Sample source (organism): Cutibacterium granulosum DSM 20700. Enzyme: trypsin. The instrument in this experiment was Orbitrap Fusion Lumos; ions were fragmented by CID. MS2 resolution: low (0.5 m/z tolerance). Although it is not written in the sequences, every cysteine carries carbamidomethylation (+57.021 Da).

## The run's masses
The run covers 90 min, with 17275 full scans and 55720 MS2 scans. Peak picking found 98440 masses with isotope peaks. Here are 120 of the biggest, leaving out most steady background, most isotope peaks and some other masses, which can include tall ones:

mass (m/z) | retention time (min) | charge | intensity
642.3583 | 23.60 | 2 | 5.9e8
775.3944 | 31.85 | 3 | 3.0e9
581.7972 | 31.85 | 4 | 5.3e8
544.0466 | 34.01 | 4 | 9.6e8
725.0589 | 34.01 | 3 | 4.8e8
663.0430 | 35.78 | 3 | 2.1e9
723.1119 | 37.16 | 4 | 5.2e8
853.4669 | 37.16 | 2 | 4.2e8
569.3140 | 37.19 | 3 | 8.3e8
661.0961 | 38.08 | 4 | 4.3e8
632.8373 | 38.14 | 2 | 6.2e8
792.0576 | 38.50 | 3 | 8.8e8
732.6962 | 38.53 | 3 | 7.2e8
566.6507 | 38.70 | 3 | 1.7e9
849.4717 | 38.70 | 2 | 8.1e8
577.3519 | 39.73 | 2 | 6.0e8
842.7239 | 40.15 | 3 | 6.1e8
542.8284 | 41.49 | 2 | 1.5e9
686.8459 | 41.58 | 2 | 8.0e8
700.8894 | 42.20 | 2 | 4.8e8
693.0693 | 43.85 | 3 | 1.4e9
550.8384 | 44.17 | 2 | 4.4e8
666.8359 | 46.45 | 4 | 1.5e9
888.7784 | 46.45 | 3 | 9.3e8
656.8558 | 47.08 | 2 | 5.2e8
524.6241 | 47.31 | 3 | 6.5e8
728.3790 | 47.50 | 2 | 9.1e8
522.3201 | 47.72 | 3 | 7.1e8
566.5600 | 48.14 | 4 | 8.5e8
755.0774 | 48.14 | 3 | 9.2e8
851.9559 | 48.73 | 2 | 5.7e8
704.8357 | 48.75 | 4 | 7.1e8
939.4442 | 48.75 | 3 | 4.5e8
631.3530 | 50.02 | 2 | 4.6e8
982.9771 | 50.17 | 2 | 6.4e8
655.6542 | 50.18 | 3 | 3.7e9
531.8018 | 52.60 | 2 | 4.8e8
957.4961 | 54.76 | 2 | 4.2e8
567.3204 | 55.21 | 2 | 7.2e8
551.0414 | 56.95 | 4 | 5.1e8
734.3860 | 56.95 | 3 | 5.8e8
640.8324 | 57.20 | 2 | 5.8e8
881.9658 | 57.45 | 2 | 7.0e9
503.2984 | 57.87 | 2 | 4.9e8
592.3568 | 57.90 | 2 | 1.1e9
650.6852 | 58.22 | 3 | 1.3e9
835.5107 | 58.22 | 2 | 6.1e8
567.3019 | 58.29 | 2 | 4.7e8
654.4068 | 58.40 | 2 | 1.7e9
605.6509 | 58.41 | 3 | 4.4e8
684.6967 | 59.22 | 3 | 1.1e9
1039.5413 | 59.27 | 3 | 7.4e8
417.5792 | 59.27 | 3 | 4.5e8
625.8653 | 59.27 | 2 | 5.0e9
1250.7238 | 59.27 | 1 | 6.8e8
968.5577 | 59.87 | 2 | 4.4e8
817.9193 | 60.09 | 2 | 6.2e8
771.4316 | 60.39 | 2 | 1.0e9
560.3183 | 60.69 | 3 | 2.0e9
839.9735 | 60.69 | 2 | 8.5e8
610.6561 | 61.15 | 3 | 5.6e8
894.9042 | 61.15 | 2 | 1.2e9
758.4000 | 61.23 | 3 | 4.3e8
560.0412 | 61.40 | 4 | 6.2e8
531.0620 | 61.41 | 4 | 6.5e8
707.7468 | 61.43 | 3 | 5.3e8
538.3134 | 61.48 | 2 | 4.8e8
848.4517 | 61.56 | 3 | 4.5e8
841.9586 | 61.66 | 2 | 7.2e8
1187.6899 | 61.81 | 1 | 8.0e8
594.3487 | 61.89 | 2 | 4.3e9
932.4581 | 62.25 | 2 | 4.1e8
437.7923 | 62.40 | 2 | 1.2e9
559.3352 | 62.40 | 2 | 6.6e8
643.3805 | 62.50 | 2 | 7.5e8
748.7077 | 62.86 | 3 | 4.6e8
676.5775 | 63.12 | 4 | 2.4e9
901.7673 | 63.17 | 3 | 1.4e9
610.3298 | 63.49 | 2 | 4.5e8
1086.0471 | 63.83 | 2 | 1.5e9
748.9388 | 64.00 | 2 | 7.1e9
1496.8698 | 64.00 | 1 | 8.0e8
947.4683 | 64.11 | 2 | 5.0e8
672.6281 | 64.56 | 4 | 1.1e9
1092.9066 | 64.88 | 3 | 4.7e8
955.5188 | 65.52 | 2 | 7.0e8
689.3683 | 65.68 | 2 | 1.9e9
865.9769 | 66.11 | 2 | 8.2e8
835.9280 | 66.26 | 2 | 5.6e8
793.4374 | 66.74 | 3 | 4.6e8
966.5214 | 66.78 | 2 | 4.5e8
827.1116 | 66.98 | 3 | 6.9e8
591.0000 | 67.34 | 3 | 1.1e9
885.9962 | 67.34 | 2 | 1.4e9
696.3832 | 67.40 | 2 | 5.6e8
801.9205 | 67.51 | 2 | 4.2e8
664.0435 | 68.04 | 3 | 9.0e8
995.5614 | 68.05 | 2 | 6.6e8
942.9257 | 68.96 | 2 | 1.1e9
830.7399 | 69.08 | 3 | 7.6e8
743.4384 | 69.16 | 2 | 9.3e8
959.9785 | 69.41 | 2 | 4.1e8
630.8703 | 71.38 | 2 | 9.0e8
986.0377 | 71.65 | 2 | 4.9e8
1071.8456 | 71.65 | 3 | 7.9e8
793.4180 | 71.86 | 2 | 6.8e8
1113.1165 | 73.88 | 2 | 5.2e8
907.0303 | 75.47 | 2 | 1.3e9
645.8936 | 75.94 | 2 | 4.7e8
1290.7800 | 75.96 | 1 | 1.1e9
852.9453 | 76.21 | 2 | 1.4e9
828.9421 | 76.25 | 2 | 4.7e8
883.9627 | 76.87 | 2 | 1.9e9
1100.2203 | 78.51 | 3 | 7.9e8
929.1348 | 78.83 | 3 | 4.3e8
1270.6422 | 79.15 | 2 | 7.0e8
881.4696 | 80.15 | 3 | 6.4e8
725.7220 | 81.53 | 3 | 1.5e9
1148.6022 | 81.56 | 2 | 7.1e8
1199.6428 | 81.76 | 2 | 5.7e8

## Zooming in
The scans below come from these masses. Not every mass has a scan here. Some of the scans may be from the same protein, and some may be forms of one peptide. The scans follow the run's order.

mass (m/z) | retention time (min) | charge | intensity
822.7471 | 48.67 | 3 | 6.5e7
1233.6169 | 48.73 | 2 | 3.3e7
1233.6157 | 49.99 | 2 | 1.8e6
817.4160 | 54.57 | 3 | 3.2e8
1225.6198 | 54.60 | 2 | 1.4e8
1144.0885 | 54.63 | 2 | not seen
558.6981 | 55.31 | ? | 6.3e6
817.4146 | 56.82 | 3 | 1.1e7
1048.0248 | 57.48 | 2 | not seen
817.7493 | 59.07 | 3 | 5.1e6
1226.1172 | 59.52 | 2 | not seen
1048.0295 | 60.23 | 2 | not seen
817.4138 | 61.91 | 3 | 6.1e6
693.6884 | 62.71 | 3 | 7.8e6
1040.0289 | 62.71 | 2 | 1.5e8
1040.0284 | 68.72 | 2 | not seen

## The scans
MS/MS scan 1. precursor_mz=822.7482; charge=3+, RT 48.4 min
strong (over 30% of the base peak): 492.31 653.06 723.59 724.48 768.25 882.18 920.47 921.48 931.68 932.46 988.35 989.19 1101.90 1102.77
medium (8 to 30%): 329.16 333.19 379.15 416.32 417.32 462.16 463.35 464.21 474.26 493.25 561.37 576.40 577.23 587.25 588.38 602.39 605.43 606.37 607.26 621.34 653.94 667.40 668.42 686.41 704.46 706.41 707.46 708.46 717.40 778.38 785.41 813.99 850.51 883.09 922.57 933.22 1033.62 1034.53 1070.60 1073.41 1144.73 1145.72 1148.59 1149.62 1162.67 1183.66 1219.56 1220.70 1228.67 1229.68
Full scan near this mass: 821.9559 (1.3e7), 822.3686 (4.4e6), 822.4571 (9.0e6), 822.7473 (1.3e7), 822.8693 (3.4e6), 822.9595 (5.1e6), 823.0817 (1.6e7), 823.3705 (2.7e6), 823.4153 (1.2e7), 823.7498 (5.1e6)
First choice: YTGGILVEVTEPPAGGM[Oxidation]PYKQDK
ID confidence: 99%
Other possibilities: none found
Matched peaks: 379.15 [b4+], 474.26 [b5-H2O+], 492.31 [b5+], 493.25 [b5+ iso1], 605.43 [b6+], 606.37 [b6+ iso1], 653.06 [y12++], 686.41 [b7-H2O+], 704.46 [b7+], 717.40 [y13++], 768.25 [y14++], 778.38 [y6+], 882.18 [y16++], 931.68 [y17++], 988.35 [y18++], 1033.62 [b10+], 1073.41 [y20++], 1101.90 [y21++], 1162.67 [b11+]

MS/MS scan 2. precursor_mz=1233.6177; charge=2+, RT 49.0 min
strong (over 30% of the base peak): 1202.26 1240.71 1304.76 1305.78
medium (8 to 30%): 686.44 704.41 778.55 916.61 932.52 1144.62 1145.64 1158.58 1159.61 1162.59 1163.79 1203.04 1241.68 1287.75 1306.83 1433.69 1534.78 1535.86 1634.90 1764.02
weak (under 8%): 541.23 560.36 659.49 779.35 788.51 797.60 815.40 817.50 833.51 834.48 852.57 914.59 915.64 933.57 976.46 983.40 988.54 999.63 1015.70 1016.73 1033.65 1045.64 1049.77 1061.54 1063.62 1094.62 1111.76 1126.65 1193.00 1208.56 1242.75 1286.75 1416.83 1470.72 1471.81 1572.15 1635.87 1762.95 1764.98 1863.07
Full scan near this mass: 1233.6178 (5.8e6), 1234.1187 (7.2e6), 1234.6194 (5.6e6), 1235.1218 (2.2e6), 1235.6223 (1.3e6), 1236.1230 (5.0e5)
Same neutral mass as scan 1, in a different charge state. The peaks in common include scan 1's b7+, b10+, b11+ and y6+.
First choice: YTGGILVEVTEPPAGGM[Oxidation]PYKQDK
ID confidence: 90%
Other possibilities: none found
Matched peaks: 686.44 [b7-H2O+], 704.41 [b7+], 778.55 [y6+], 815.40 [b8-H2O+], 817.50 [y15++], 833.51 [b8+], 834.48 [b8+ iso1], 914.59 [b9-H2O+], 915.64 [b9-H2O+ iso1], 932.52 [b9+], 933.57 [b9+ iso1], 1015.70 [b10-H2O+], 1033.65 [b10+], 1144.62 [b11-H2O+], 1145.64 [b11-NH3+], 1162.59 [b11+], 1286.75 [y12-H2O+], 1304.76 [y12+], 1305.78 [y12+ iso1], 1433.69 [y13+], 1534.78 [y14+], 1762.95 [y16+]

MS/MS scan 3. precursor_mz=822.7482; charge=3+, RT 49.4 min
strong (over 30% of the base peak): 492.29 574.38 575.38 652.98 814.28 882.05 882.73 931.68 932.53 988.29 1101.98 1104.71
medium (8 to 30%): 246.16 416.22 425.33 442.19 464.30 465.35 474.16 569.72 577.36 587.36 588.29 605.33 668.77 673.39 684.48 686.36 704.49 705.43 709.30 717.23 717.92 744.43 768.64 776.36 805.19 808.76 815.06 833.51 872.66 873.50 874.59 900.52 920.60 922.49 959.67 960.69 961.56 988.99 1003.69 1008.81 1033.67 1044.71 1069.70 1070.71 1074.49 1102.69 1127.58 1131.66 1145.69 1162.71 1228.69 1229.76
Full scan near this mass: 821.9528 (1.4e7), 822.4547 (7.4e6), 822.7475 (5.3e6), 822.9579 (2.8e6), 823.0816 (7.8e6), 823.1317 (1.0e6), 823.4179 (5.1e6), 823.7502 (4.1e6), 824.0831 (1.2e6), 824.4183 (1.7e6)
Same precursor as scan 1. Recurring here: scan 1's b7+, b10+, b11+, y12++, y16++, y17++, y18++ and y21++.
First choice: YTGGILVEVTEPPAGGM[Oxidation]PYKQDK
ID confidence: 90%
Other possibilities: none found
Matched peaks: 464.30 [a5+], 492.29 [b5+], 577.36 [a6+], 587.36 [b6-H2O+], 605.33 [b6+], 652.98 [y12++], 704.49 [b7+], 833.51 [b8+], 882.05 [y16++], 931.68 [y17++], 988.29 [y18++], 1033.67 [b10+], 1044.71 [y19++], 1101.98 [y21++], 1162.71 [b11+]

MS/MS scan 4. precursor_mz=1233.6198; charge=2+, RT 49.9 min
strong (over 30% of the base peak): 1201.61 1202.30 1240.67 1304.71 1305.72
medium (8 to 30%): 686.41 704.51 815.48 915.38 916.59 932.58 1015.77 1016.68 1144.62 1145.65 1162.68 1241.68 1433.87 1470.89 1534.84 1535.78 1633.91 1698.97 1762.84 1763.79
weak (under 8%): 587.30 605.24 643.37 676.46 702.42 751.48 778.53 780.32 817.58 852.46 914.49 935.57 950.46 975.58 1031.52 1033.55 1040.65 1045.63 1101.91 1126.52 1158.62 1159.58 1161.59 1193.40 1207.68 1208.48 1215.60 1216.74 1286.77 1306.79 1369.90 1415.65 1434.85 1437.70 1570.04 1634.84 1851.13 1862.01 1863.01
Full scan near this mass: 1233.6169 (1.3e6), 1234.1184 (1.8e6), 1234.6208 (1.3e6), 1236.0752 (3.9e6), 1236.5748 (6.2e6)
Same neutral mass as scan 1, at another charge, but 2 min later. The peaks in common include that scan's b7+, b10+, b11+ and y6+.
First choice: YTGGILVEVTEPPAGGM[Oxidation]PYKQDK
ID confidence: 90%
Other possibilities: none found
Matched peaks: 587.30 [b6-H2O+], 676.46 [a7+], 686.41 [b7-H2O+], 704.51 [b7+], 778.53 [y6+], 815.48 [b8-H2O+], 817.58 [y15++], 914.49 [b9-H2O+], 932.58 [b9+], 1015.77 [b10-H2O+], 1016.68 [b10-H2O+ iso1], 1033.55 [b10+], 1144.62 [b11-H2O+], 1145.65 [b11-H2O+ iso1], 1162.68 [b11+], 1207.68 [y11+], 1286.77 [y12-H2O+], 1304.71 [y12+], 1305.72 [y12+ iso1], 1433.87 [y13+], 1434.85 [y13+ iso1], 1534.84 [y14+], 1535.78 [y14+ iso1], 1633.91 [y15+], 1634.84 [y15+ iso1], 1762.84 [y16+], 1763.79 [y16+ iso1], 1862.01 [y17+], 1863.01 [y17+ iso1]

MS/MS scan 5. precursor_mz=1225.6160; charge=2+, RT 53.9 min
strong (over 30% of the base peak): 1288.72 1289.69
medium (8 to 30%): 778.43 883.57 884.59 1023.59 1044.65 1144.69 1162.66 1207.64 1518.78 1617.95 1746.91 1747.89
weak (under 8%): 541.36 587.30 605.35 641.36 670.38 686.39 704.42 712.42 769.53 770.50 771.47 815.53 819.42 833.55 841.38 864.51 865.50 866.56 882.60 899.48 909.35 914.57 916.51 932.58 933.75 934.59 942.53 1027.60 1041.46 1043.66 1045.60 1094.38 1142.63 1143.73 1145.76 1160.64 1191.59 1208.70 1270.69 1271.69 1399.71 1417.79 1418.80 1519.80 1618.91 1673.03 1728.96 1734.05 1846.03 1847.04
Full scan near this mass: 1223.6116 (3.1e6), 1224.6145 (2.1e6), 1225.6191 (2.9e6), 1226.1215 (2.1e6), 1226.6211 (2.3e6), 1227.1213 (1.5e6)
Compared with scan 2, this peptide measures about 16.00 Da lighter. Shared peaks include that scan's b7+, b8+, b9+, b11+ and y6+. Moved by the same mass: scan 2's y12+ to 1288.72, y13+ to 1417.79, y14+ to 1518.78, y16+ to 1746.91.
First choice: YTGGILVEVTEPPAGGMPYKQDK
ID confidence: 99%
Other possibilities: none found
Matched peaks: 605.35 [b6+], 686.39 [b7-H2O+], 704.42 [b7+], 778.43 [y6+], 815.53 [b8-H2O+], 833.55 [b8+], 914.57 [b9-H2O+], 932.58 [b9+], 933.75 [b9+ iso1], 1023.59 [y9+], 1144.69 [b11-H2O+], 1145.76 [b11-H2O+ iso1], 1162.66 [b11+], 1191.59 [y11+], 1270.69 [y12-H2O+], 1288.72 [y12+], 1289.69 [y12+ iso1], 1399.71 [y13-H2O+], 1417.79 [y13+], 1418.80 [y13+ iso1], 1518.78 [y14+], 1519.80 [y14+ iso1], 1617.95 [y15+], 1618.91 [y15+ iso1], 1673.03 [b17+], 1728.96 [y16-H2O+], 1746.91 [y16+], 1747.89 [y16+ iso1], 1846.03 [y17+], 1847.04 [y17+ iso1]

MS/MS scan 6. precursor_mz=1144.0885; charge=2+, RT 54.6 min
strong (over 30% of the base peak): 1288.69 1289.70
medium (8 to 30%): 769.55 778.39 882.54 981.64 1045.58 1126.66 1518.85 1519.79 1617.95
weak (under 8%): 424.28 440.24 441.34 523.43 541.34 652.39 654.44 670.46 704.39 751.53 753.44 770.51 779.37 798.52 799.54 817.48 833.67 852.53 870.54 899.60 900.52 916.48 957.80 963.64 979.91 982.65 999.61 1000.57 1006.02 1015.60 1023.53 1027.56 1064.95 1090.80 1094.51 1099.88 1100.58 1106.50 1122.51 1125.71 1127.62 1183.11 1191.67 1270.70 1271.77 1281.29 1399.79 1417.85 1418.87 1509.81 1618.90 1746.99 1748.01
Relative to scan 5, the neutral mass is about 163.05 Da lighter. Recurring here: scan 5's y6+, y9+, y11+, y12+, y13+, y14+, y15+ and y16+. Moved by the same mass: scan 5's b7+ to 541.34 (b6+ here), b8+ to 670.46 (b7+ here), b9+ to 769.55 (b8+ here), b11+ to 999.61 (b10+ here), b17+ to 1509.81 (b16+ here).
First choice: TGGILVEVTEPPAGGMPYKQDK
ID confidence: 99%
Other possibilities: none found
Matched peaks: 424.28 [b5-H2O+], 523.43 [b6-H2O+], 541.34 [b6+], 652.39 [b7-H2O+], 670.46 [b7+], 751.53 [b8-H2O+], 769.55 [b8+], 770.51 [b8+ iso1], 778.39 [y6+], 779.37 [y6+ iso1], 852.53 [b9-H2O+], 870.54 [b9+], 981.64 [b10-H2O+], 982.65 [b10-H2O+ iso1], 999.61 [b10+], 1000.57 [b10+ iso1], 1023.53 [y9+], 1094.51 [y10+], 1191.67 [y11+], 1270.70 [y12-H2O+], 1288.69 [y12+], 1289.70 [y12+ iso1], 1399.79 [y13-H2O+], 1417.85 [y13+], 1418.87 [y13+ iso1], 1509.81 [b16+], 1518.85 [y14+], 1519.79 [y14+ iso1], 1617.95 [y15+], 1618.90 [y15+ iso1], 1746.99 [y16+], 1748.01 [y16+ iso1]

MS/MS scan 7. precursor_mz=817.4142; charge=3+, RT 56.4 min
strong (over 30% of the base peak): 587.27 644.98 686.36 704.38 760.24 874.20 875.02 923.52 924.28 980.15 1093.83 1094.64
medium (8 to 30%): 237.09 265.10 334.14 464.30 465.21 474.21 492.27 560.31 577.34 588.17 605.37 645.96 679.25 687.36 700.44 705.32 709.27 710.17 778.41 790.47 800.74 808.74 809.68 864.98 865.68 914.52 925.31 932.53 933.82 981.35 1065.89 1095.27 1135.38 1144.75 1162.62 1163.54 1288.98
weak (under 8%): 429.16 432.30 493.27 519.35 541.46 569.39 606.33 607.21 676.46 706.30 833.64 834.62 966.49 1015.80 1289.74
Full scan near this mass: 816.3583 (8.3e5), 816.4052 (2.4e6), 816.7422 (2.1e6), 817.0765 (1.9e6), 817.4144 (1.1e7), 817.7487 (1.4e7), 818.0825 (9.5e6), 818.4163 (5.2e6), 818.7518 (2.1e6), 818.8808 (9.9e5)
Same neutral mass as scan 5, at another charge, but 2 min later. The peaks in common include scan 5's b6+, b7+, b8+, b9+, b11+ and y6+.
First choice: YTGGILVEVTEPPAGGMPYKQDK
ID confidence: 99%
Other possibilities: none found
Matched peaks: 237.09 [a2+], 265.10 [b2+], 464.30 [a5+], 474.21 [b5-H2O+], 492.27 [b5+], 493.27 [b5+ iso1], 587.27 [b6-H2O+ or y11-H2O++], 605.37 [b6+], 606.33 [b6+ iso1], 644.98 [y12++], 676.46 [a7+], 679.25 [b13++], 686.36 [b7-H2O+], 687.36 [b7-H2O+ iso1], 700.44 [y13-H2O++], 704.38 [b7+], 705.32 [b7+ iso1], 709.27 [y13++], 760.24 [y14++], 778.41 [y6+], 809.68 [y15++], 833.64 [b8+], 864.98 [y16-H2O++], 874.20 [y16++], 914.52 [b9-H2O+ or y17-H2O++], 923.52 [y17++], 932.53 [b9+], 966.49 [y8+], 980.15 [y18++], 1093.83 [y21++], 1095.27 [b21++], 1162.62 [b11+], 1163.54 [b11+ iso1]

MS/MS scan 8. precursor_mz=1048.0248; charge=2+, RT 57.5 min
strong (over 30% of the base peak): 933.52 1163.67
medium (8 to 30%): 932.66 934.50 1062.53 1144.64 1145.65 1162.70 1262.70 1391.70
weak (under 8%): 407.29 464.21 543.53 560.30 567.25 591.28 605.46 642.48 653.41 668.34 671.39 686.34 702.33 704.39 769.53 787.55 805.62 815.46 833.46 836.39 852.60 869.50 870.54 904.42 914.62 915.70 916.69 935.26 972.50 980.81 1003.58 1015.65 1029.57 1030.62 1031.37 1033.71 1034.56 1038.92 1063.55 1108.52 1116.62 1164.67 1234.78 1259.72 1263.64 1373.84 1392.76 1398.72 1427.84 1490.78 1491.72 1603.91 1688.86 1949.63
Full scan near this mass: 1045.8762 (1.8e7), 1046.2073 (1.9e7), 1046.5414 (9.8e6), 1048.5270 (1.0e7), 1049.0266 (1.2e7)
Compared with scan 2, the neutral mass is about 371.19 Da lighter. Shared peaks include scan 2's b7+, b8+, b9+, b10+ and b11+. Shifted by that mass: scan 2's y6+ to 407.29 (y3+ here), y12+ to 933.52 (y9+ here), y13+ to 1062.53 (y10+ here), y14+ to 1163.67 (y11+ here), y16+ to 1391.70 (y13+ here).
First choice: YTGGILVEVTEPPAGGM[Oxidation]PYK
ID confidence: 99%
Other possibilities: none found
Matched peaks: 407.29 [y3+], 605.46 [b6+], 668.34 [y6+], 686.34 [b7-H2O+], 704.39 [b7+], 815.46 [b8-H2O+], 833.46 [b8+], 914.62 [b9-H2O+], 915.70 [b9-H2O+ iso1], 932.66 [b9+], 933.52 [y9+], 934.50 [y9+ iso1], 1015.65 [b10-H2O+], 1033.71 [b10+], 1034.56 [b10+ iso1], 1062.53 [y10+], 1063.55 [y10+ iso1], 1144.64 [b11-H2O+], 1145.65 [b11-H2O+ iso1], 1162.70 [b11+], 1163.67 [y11+], 1164.67 [y11+ iso1], 1259.72 [b12+], 1262.70 [y12+], 1263.64 [y12+ iso1], 1391.70 [y13+], 1392.76 [y13+ iso1], 1427.84 [b14+], 1490.78 [y14+], 1491.72 [y14+ iso1], 1603.91 [y15+], 1688.86 [b17+]

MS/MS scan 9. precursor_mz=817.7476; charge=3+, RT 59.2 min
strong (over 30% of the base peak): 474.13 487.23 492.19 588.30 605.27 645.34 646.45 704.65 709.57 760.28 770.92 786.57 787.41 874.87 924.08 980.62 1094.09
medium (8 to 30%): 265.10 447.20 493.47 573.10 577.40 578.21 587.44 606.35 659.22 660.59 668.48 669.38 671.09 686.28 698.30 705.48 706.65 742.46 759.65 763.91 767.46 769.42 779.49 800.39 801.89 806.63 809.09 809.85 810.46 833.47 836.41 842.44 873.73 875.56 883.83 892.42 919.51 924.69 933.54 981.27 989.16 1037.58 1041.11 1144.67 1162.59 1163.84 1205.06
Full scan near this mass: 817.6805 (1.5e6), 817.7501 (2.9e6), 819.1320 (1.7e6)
Relative to scan 7, this peptide measures about 1.00 Da heavier. Shared peaks include scan 7's b8+, b11+, y12++, y13++, y14++, y15++, y18++ and y21++.
First choice: YTGGILVEVTEPPAGGMPYKQ[Deamidated]DK
ID confidence: 85%
Other possibilities: none found
Matched peaks: 265.10 [b2+], 492.19 [b5+], 605.27 [b6+], 606.35 [b6+ iso1], 645.34 [y12++], 709.57 [y13++], 760.28 [y14++], 779.49 [y6+], 809.85 [y15++], 833.47 [b8+], 874.87 [y16++], 892.42 [y7-H2O+], 924.08 [y17++], 980.62 [y18++], 1094.09 [y21++], 1162.59 [b11+]

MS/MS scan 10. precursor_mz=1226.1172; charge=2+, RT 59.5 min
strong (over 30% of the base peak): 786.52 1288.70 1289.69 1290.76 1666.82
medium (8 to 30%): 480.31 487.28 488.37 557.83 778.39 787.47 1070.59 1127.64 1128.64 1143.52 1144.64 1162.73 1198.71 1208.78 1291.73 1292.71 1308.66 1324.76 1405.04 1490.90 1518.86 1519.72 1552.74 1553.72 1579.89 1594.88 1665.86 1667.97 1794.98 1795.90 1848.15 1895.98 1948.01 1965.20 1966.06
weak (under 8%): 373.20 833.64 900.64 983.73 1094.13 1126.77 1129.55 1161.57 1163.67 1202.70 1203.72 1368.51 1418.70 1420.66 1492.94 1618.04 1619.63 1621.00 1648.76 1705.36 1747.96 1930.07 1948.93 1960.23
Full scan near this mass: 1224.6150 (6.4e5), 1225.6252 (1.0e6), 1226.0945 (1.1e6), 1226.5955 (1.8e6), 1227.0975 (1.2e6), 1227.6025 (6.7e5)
First choice: YTGGILVEVTEPPAGGMPYKQDK isolated at M+1
ID confidence: 20%
Other possibilities: YTGGILVEVTEPPAGGMPYKQ[Deamidated]DK [20%]
A deamidated peptide is hard to tell from a heavier isotope of the unmodified one.
Matched peaks (first sequence): 373.20 [y3-NH3+], 778.39 [y6+], 833.64 [b8+], 1162.73 [b11+], 1163.67 [b11+ iso1], 1288.70 [y12+], 1518.86 [y14+], 1519.72 [y14+ iso1], 1618.04 [y15+]

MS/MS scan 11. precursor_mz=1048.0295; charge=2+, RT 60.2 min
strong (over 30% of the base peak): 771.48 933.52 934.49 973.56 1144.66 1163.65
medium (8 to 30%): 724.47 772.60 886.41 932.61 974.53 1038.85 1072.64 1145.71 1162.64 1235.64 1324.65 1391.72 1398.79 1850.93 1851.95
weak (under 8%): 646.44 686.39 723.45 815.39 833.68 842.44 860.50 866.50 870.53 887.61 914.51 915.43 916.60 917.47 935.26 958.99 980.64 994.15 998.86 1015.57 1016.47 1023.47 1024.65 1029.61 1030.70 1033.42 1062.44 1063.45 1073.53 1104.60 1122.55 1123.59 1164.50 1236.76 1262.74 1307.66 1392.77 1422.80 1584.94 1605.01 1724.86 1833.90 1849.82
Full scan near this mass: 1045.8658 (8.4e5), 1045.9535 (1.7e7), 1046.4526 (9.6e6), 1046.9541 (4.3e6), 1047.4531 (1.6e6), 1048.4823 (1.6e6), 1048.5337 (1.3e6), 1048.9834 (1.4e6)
The same precursor as scan 8, but 3 min later. The peaks in common include scan 8's b9+, b11+, y9+, y11+, y12+ and y13+.
First choice: YTGGILVEVTEPPAGGM[Oxidation]PYK
ID confidence: 90%
Other possibilities: none found
Matched peaks: 686.39 [b7-H2O+], 914.51 [b9-H2O+], 932.61 [b9+], 933.52 [y9+], 934.49 [y9+ iso1], 1015.57 [b10-H2O+], 1016.47 [b10-H2O+ iso1], 1038.85 [p-H2O++], 1144.66 [b11-H2O+], 1145.71 [b11-H2O+ iso1], 1162.64 [b11+], 1163.65 [y11+], 1164.50 [y11+ iso1], 1262.74 [y12+], 1391.72 [y13+], 1392.77 [y13+ iso1]

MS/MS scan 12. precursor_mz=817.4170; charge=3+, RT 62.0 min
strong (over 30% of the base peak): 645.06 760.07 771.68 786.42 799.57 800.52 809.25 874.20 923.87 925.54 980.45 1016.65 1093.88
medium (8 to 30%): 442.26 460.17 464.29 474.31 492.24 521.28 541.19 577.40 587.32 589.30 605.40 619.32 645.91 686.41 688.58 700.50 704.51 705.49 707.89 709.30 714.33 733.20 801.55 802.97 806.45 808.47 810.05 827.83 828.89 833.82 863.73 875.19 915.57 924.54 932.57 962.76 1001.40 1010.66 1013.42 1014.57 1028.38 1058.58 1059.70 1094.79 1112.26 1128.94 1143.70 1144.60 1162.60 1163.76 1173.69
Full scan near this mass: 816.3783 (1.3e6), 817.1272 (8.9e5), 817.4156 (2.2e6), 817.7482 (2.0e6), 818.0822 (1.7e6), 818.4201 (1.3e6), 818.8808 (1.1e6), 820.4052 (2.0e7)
The same precursor as scan 7, but 6 min later. The peaks in common include that scan's b11+, y12++, y14++, y15++, y16++, y17++, y18++ and y21++.
First choice: YTGGILVEVTEPPAGGMPYKQDK
ID confidence: 90%
Other possibilities: none found
Matched peaks: 474.31 [b5-H2O+], 492.24 [b5+], 605.40 [b6+], 645.06 [y12++], 704.51 [b7+], 760.07 [y14++], 771.68 [b16++], 809.25 [y15++], 874.20 [y16++], 923.87 [y17++], 932.57 [b9+], 980.45 [y18++], 1093.88 [y21++], 1162.60 [b11+], 1163.76 [b11+ iso1]

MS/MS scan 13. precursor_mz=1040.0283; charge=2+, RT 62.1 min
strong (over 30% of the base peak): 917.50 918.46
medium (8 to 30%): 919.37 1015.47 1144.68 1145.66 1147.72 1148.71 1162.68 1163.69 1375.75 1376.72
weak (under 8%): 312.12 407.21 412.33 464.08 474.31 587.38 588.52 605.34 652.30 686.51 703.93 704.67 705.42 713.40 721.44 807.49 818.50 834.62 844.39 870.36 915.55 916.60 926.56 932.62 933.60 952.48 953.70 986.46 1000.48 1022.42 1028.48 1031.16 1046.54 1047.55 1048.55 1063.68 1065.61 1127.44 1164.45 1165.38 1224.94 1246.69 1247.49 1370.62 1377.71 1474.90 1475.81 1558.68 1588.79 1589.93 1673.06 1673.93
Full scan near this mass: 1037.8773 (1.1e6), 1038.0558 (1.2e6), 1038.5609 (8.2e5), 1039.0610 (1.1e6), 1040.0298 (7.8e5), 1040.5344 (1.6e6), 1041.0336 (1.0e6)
Compared with scan 8, the neutral mass is about 15.99 Da lighter. Shared peaks include that scan's b6+, b9+, b11+ and y3+. Shifted by that mass: scan 8's y6+ to 652.30, y9+ to 917.50, y10+ to 1046.54, y11+ to 1147.72, y12+ to 1246.69.
First choice: YTGGILVEVTEPPAGGMPYK
ID confidence: 90%
Other possibilities: none found
Matched peaks: 407.21 [y3+], 474.31 [b5-H2O+], 587.38 [b6-H2O+], 605.34 [b6+], 652.30 [y6+], 686.51 [b7-H2O+], 915.55 [b9-NH3+], 917.50 [y9+], 918.46 [y9+ iso1], 932.62 [b9+], 933.60 [b9+ iso1], 1028.48 [y10-H2O+], 1031.16 [p-H2O++], 1046.54 [y10+], 1144.68 [b11-H2O+], 1145.66 [b11-H2O+ iso1], 1147.72 [y11+], 1162.68 [b11+], 1163.69 [b11+ iso1], 1246.69 [y12+], 1247.49 [y12+ iso1], 1375.75 [y13+], 1376.72 [y13+ iso1], 1474.90 [y14+]

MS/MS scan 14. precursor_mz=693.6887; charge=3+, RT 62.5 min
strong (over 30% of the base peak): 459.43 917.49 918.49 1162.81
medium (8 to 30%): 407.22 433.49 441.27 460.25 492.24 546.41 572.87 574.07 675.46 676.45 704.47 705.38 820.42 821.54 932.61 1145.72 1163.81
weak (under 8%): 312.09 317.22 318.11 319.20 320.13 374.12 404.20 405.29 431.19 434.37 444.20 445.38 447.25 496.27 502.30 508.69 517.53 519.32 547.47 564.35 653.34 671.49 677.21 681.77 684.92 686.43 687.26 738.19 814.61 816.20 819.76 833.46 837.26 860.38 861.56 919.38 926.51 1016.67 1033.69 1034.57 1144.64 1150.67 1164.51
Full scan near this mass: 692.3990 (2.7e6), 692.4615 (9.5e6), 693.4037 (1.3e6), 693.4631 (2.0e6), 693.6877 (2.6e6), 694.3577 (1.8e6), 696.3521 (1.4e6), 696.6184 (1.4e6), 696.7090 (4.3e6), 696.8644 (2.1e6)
The same neutral mass as scan 13, in a different charge state and at about the same time. Shared peaks include that scan's b9+, b11+, y3+ and y9+.
First choice: YTGGILVEVTEPPAGGMPYK
ID confidence: 90%
Other possibilities: none found
Matched peaks: 407.22 [y3+], 459.43 [y9++], 492.24 [b5+], 572.87 [b11-H2O++], 686.43 [b7-H2O+], 704.47 [b7+], 820.42 [y8+], 833.46 [b8+], 917.49 [y9+], 918.49 [y9+ iso1], 932.61 [b9+], 1033.69 [b10+], 1144.64 [b11-H2O+], 1162.81 [b11+], 1163.81 [b11+ iso1]

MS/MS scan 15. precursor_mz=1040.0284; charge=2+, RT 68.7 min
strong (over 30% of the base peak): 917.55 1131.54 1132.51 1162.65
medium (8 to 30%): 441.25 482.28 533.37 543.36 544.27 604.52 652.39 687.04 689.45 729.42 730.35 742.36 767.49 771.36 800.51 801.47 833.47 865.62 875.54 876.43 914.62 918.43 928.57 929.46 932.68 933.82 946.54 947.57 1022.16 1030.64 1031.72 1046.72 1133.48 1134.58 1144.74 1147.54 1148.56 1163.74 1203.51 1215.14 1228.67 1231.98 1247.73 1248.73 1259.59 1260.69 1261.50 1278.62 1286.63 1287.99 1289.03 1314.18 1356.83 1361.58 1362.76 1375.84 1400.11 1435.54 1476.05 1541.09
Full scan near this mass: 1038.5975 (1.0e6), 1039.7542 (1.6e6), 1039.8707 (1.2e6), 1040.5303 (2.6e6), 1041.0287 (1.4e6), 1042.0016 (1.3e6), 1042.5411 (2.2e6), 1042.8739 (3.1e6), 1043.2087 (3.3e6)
Same precursor as scan 13, but 7 min later. Shared peaks include that scan's b9+, b11+, y6+, y9+, y10+, y11+ and y13+.
First choice: YTGGILVEVTEPPAGGMPYK
ID confidence: 90%
Other possibilities: none found
Matched peaks: 652.39 [y6+], 833.47 [b8+], 914.62 [b9-H2O+], 917.55 [y9+], 918.43 [y9+ iso1], 932.68 [b9+], 1046.72 [y10+], 1144.74 [b11-H2O+], 1147.54 [y11+], 1148.56 [y11+ iso1], 1162.65 [b11+], 1163.74 [b11+ iso1], 1228.67 [y12-H2O+], 1259.59 [b12+], 1356.83 [b13+], 1375.84 [y13+]

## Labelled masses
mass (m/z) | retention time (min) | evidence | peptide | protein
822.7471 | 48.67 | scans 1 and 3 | YTGGILVEVTEPPAGGM[Oxidation]PYKQDK | Methylmalonyl-CoA epimerase (U1FEA6)
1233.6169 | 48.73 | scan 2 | YTGGILVEVTEPPAGGM[Oxidation]PYKQDK | Methylmalonyl-CoA epimerase (U1FEA6)
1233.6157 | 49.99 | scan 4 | YTGGILVEVTEPPAGGM[Oxidation]PYKQDK | Methylmalonyl-CoA epimerase (U1FEA6)
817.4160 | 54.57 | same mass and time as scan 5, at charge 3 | YTGGILVEVTEPPAGGMPYKQDK | Methylmalonyl-CoA epimerase (U1FEA6)
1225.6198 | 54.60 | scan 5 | YTGGILVEVTEPPAGGMPYKQDK | Methylmalonyl-CoA epimerase (U1FEA6)
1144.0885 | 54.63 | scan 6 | TGGILVEVTEPPAGGMPYKQDK | Methylmalonyl-CoA epimerase (U1FEA6)
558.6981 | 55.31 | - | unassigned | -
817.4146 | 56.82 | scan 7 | YTGGILVEVTEPPAGGMPYKQDK | Methylmalonyl-CoA epimerase (U1FEA6)
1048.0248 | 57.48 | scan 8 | YTGGILVEVTEPPAGGM[Oxidation]PYK | Methylmalonyl-CoA epimerase (U1FEA6)
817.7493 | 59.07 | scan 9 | YTGGILVEVTEPPAGGMPYKQ[Deamidated]DK | Methylmalonyl-CoA epimerase (U1FEA6)
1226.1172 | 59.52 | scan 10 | YTGGILVEVTEPPAGGMPYKQDK isolated at M+1 (only a guess) | Methylmalonyl-CoA epimerase (U1FEA6), if the peptide is right
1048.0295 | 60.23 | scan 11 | YTGGILVEVTEPPAGGM[Oxidation]PYK | Methylmalonyl-CoA epimerase (U1FEA6)
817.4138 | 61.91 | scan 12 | YTGGILVEVTEPPAGGMPYKQDK | Methylmalonyl-CoA epimerase (U1FEA6)
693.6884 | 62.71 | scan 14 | YTGGILVEVTEPPAGGMPYK | Methylmalonyl-CoA epimerase (U1FEA6)
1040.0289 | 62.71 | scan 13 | YTGGILVEVTEPPAGGMPYK | Methylmalonyl-CoA epimerase (U1FEA6)
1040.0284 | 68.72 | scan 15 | YTGGILVEVTEPPAGGMPYK | Methylmalonyl-CoA epimerase (U1FEA6)

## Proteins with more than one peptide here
- Scans 1, 2, 3, 4, 5, 6, 7, 8, 9, 11, 12, 13, 14 and 15: 3 peptides of Methylmalonyl-CoA epimerase (H641_01898, U1FEA6). These scans cover residues 132-154 of its 154 residues. Scan 10 may belong here too.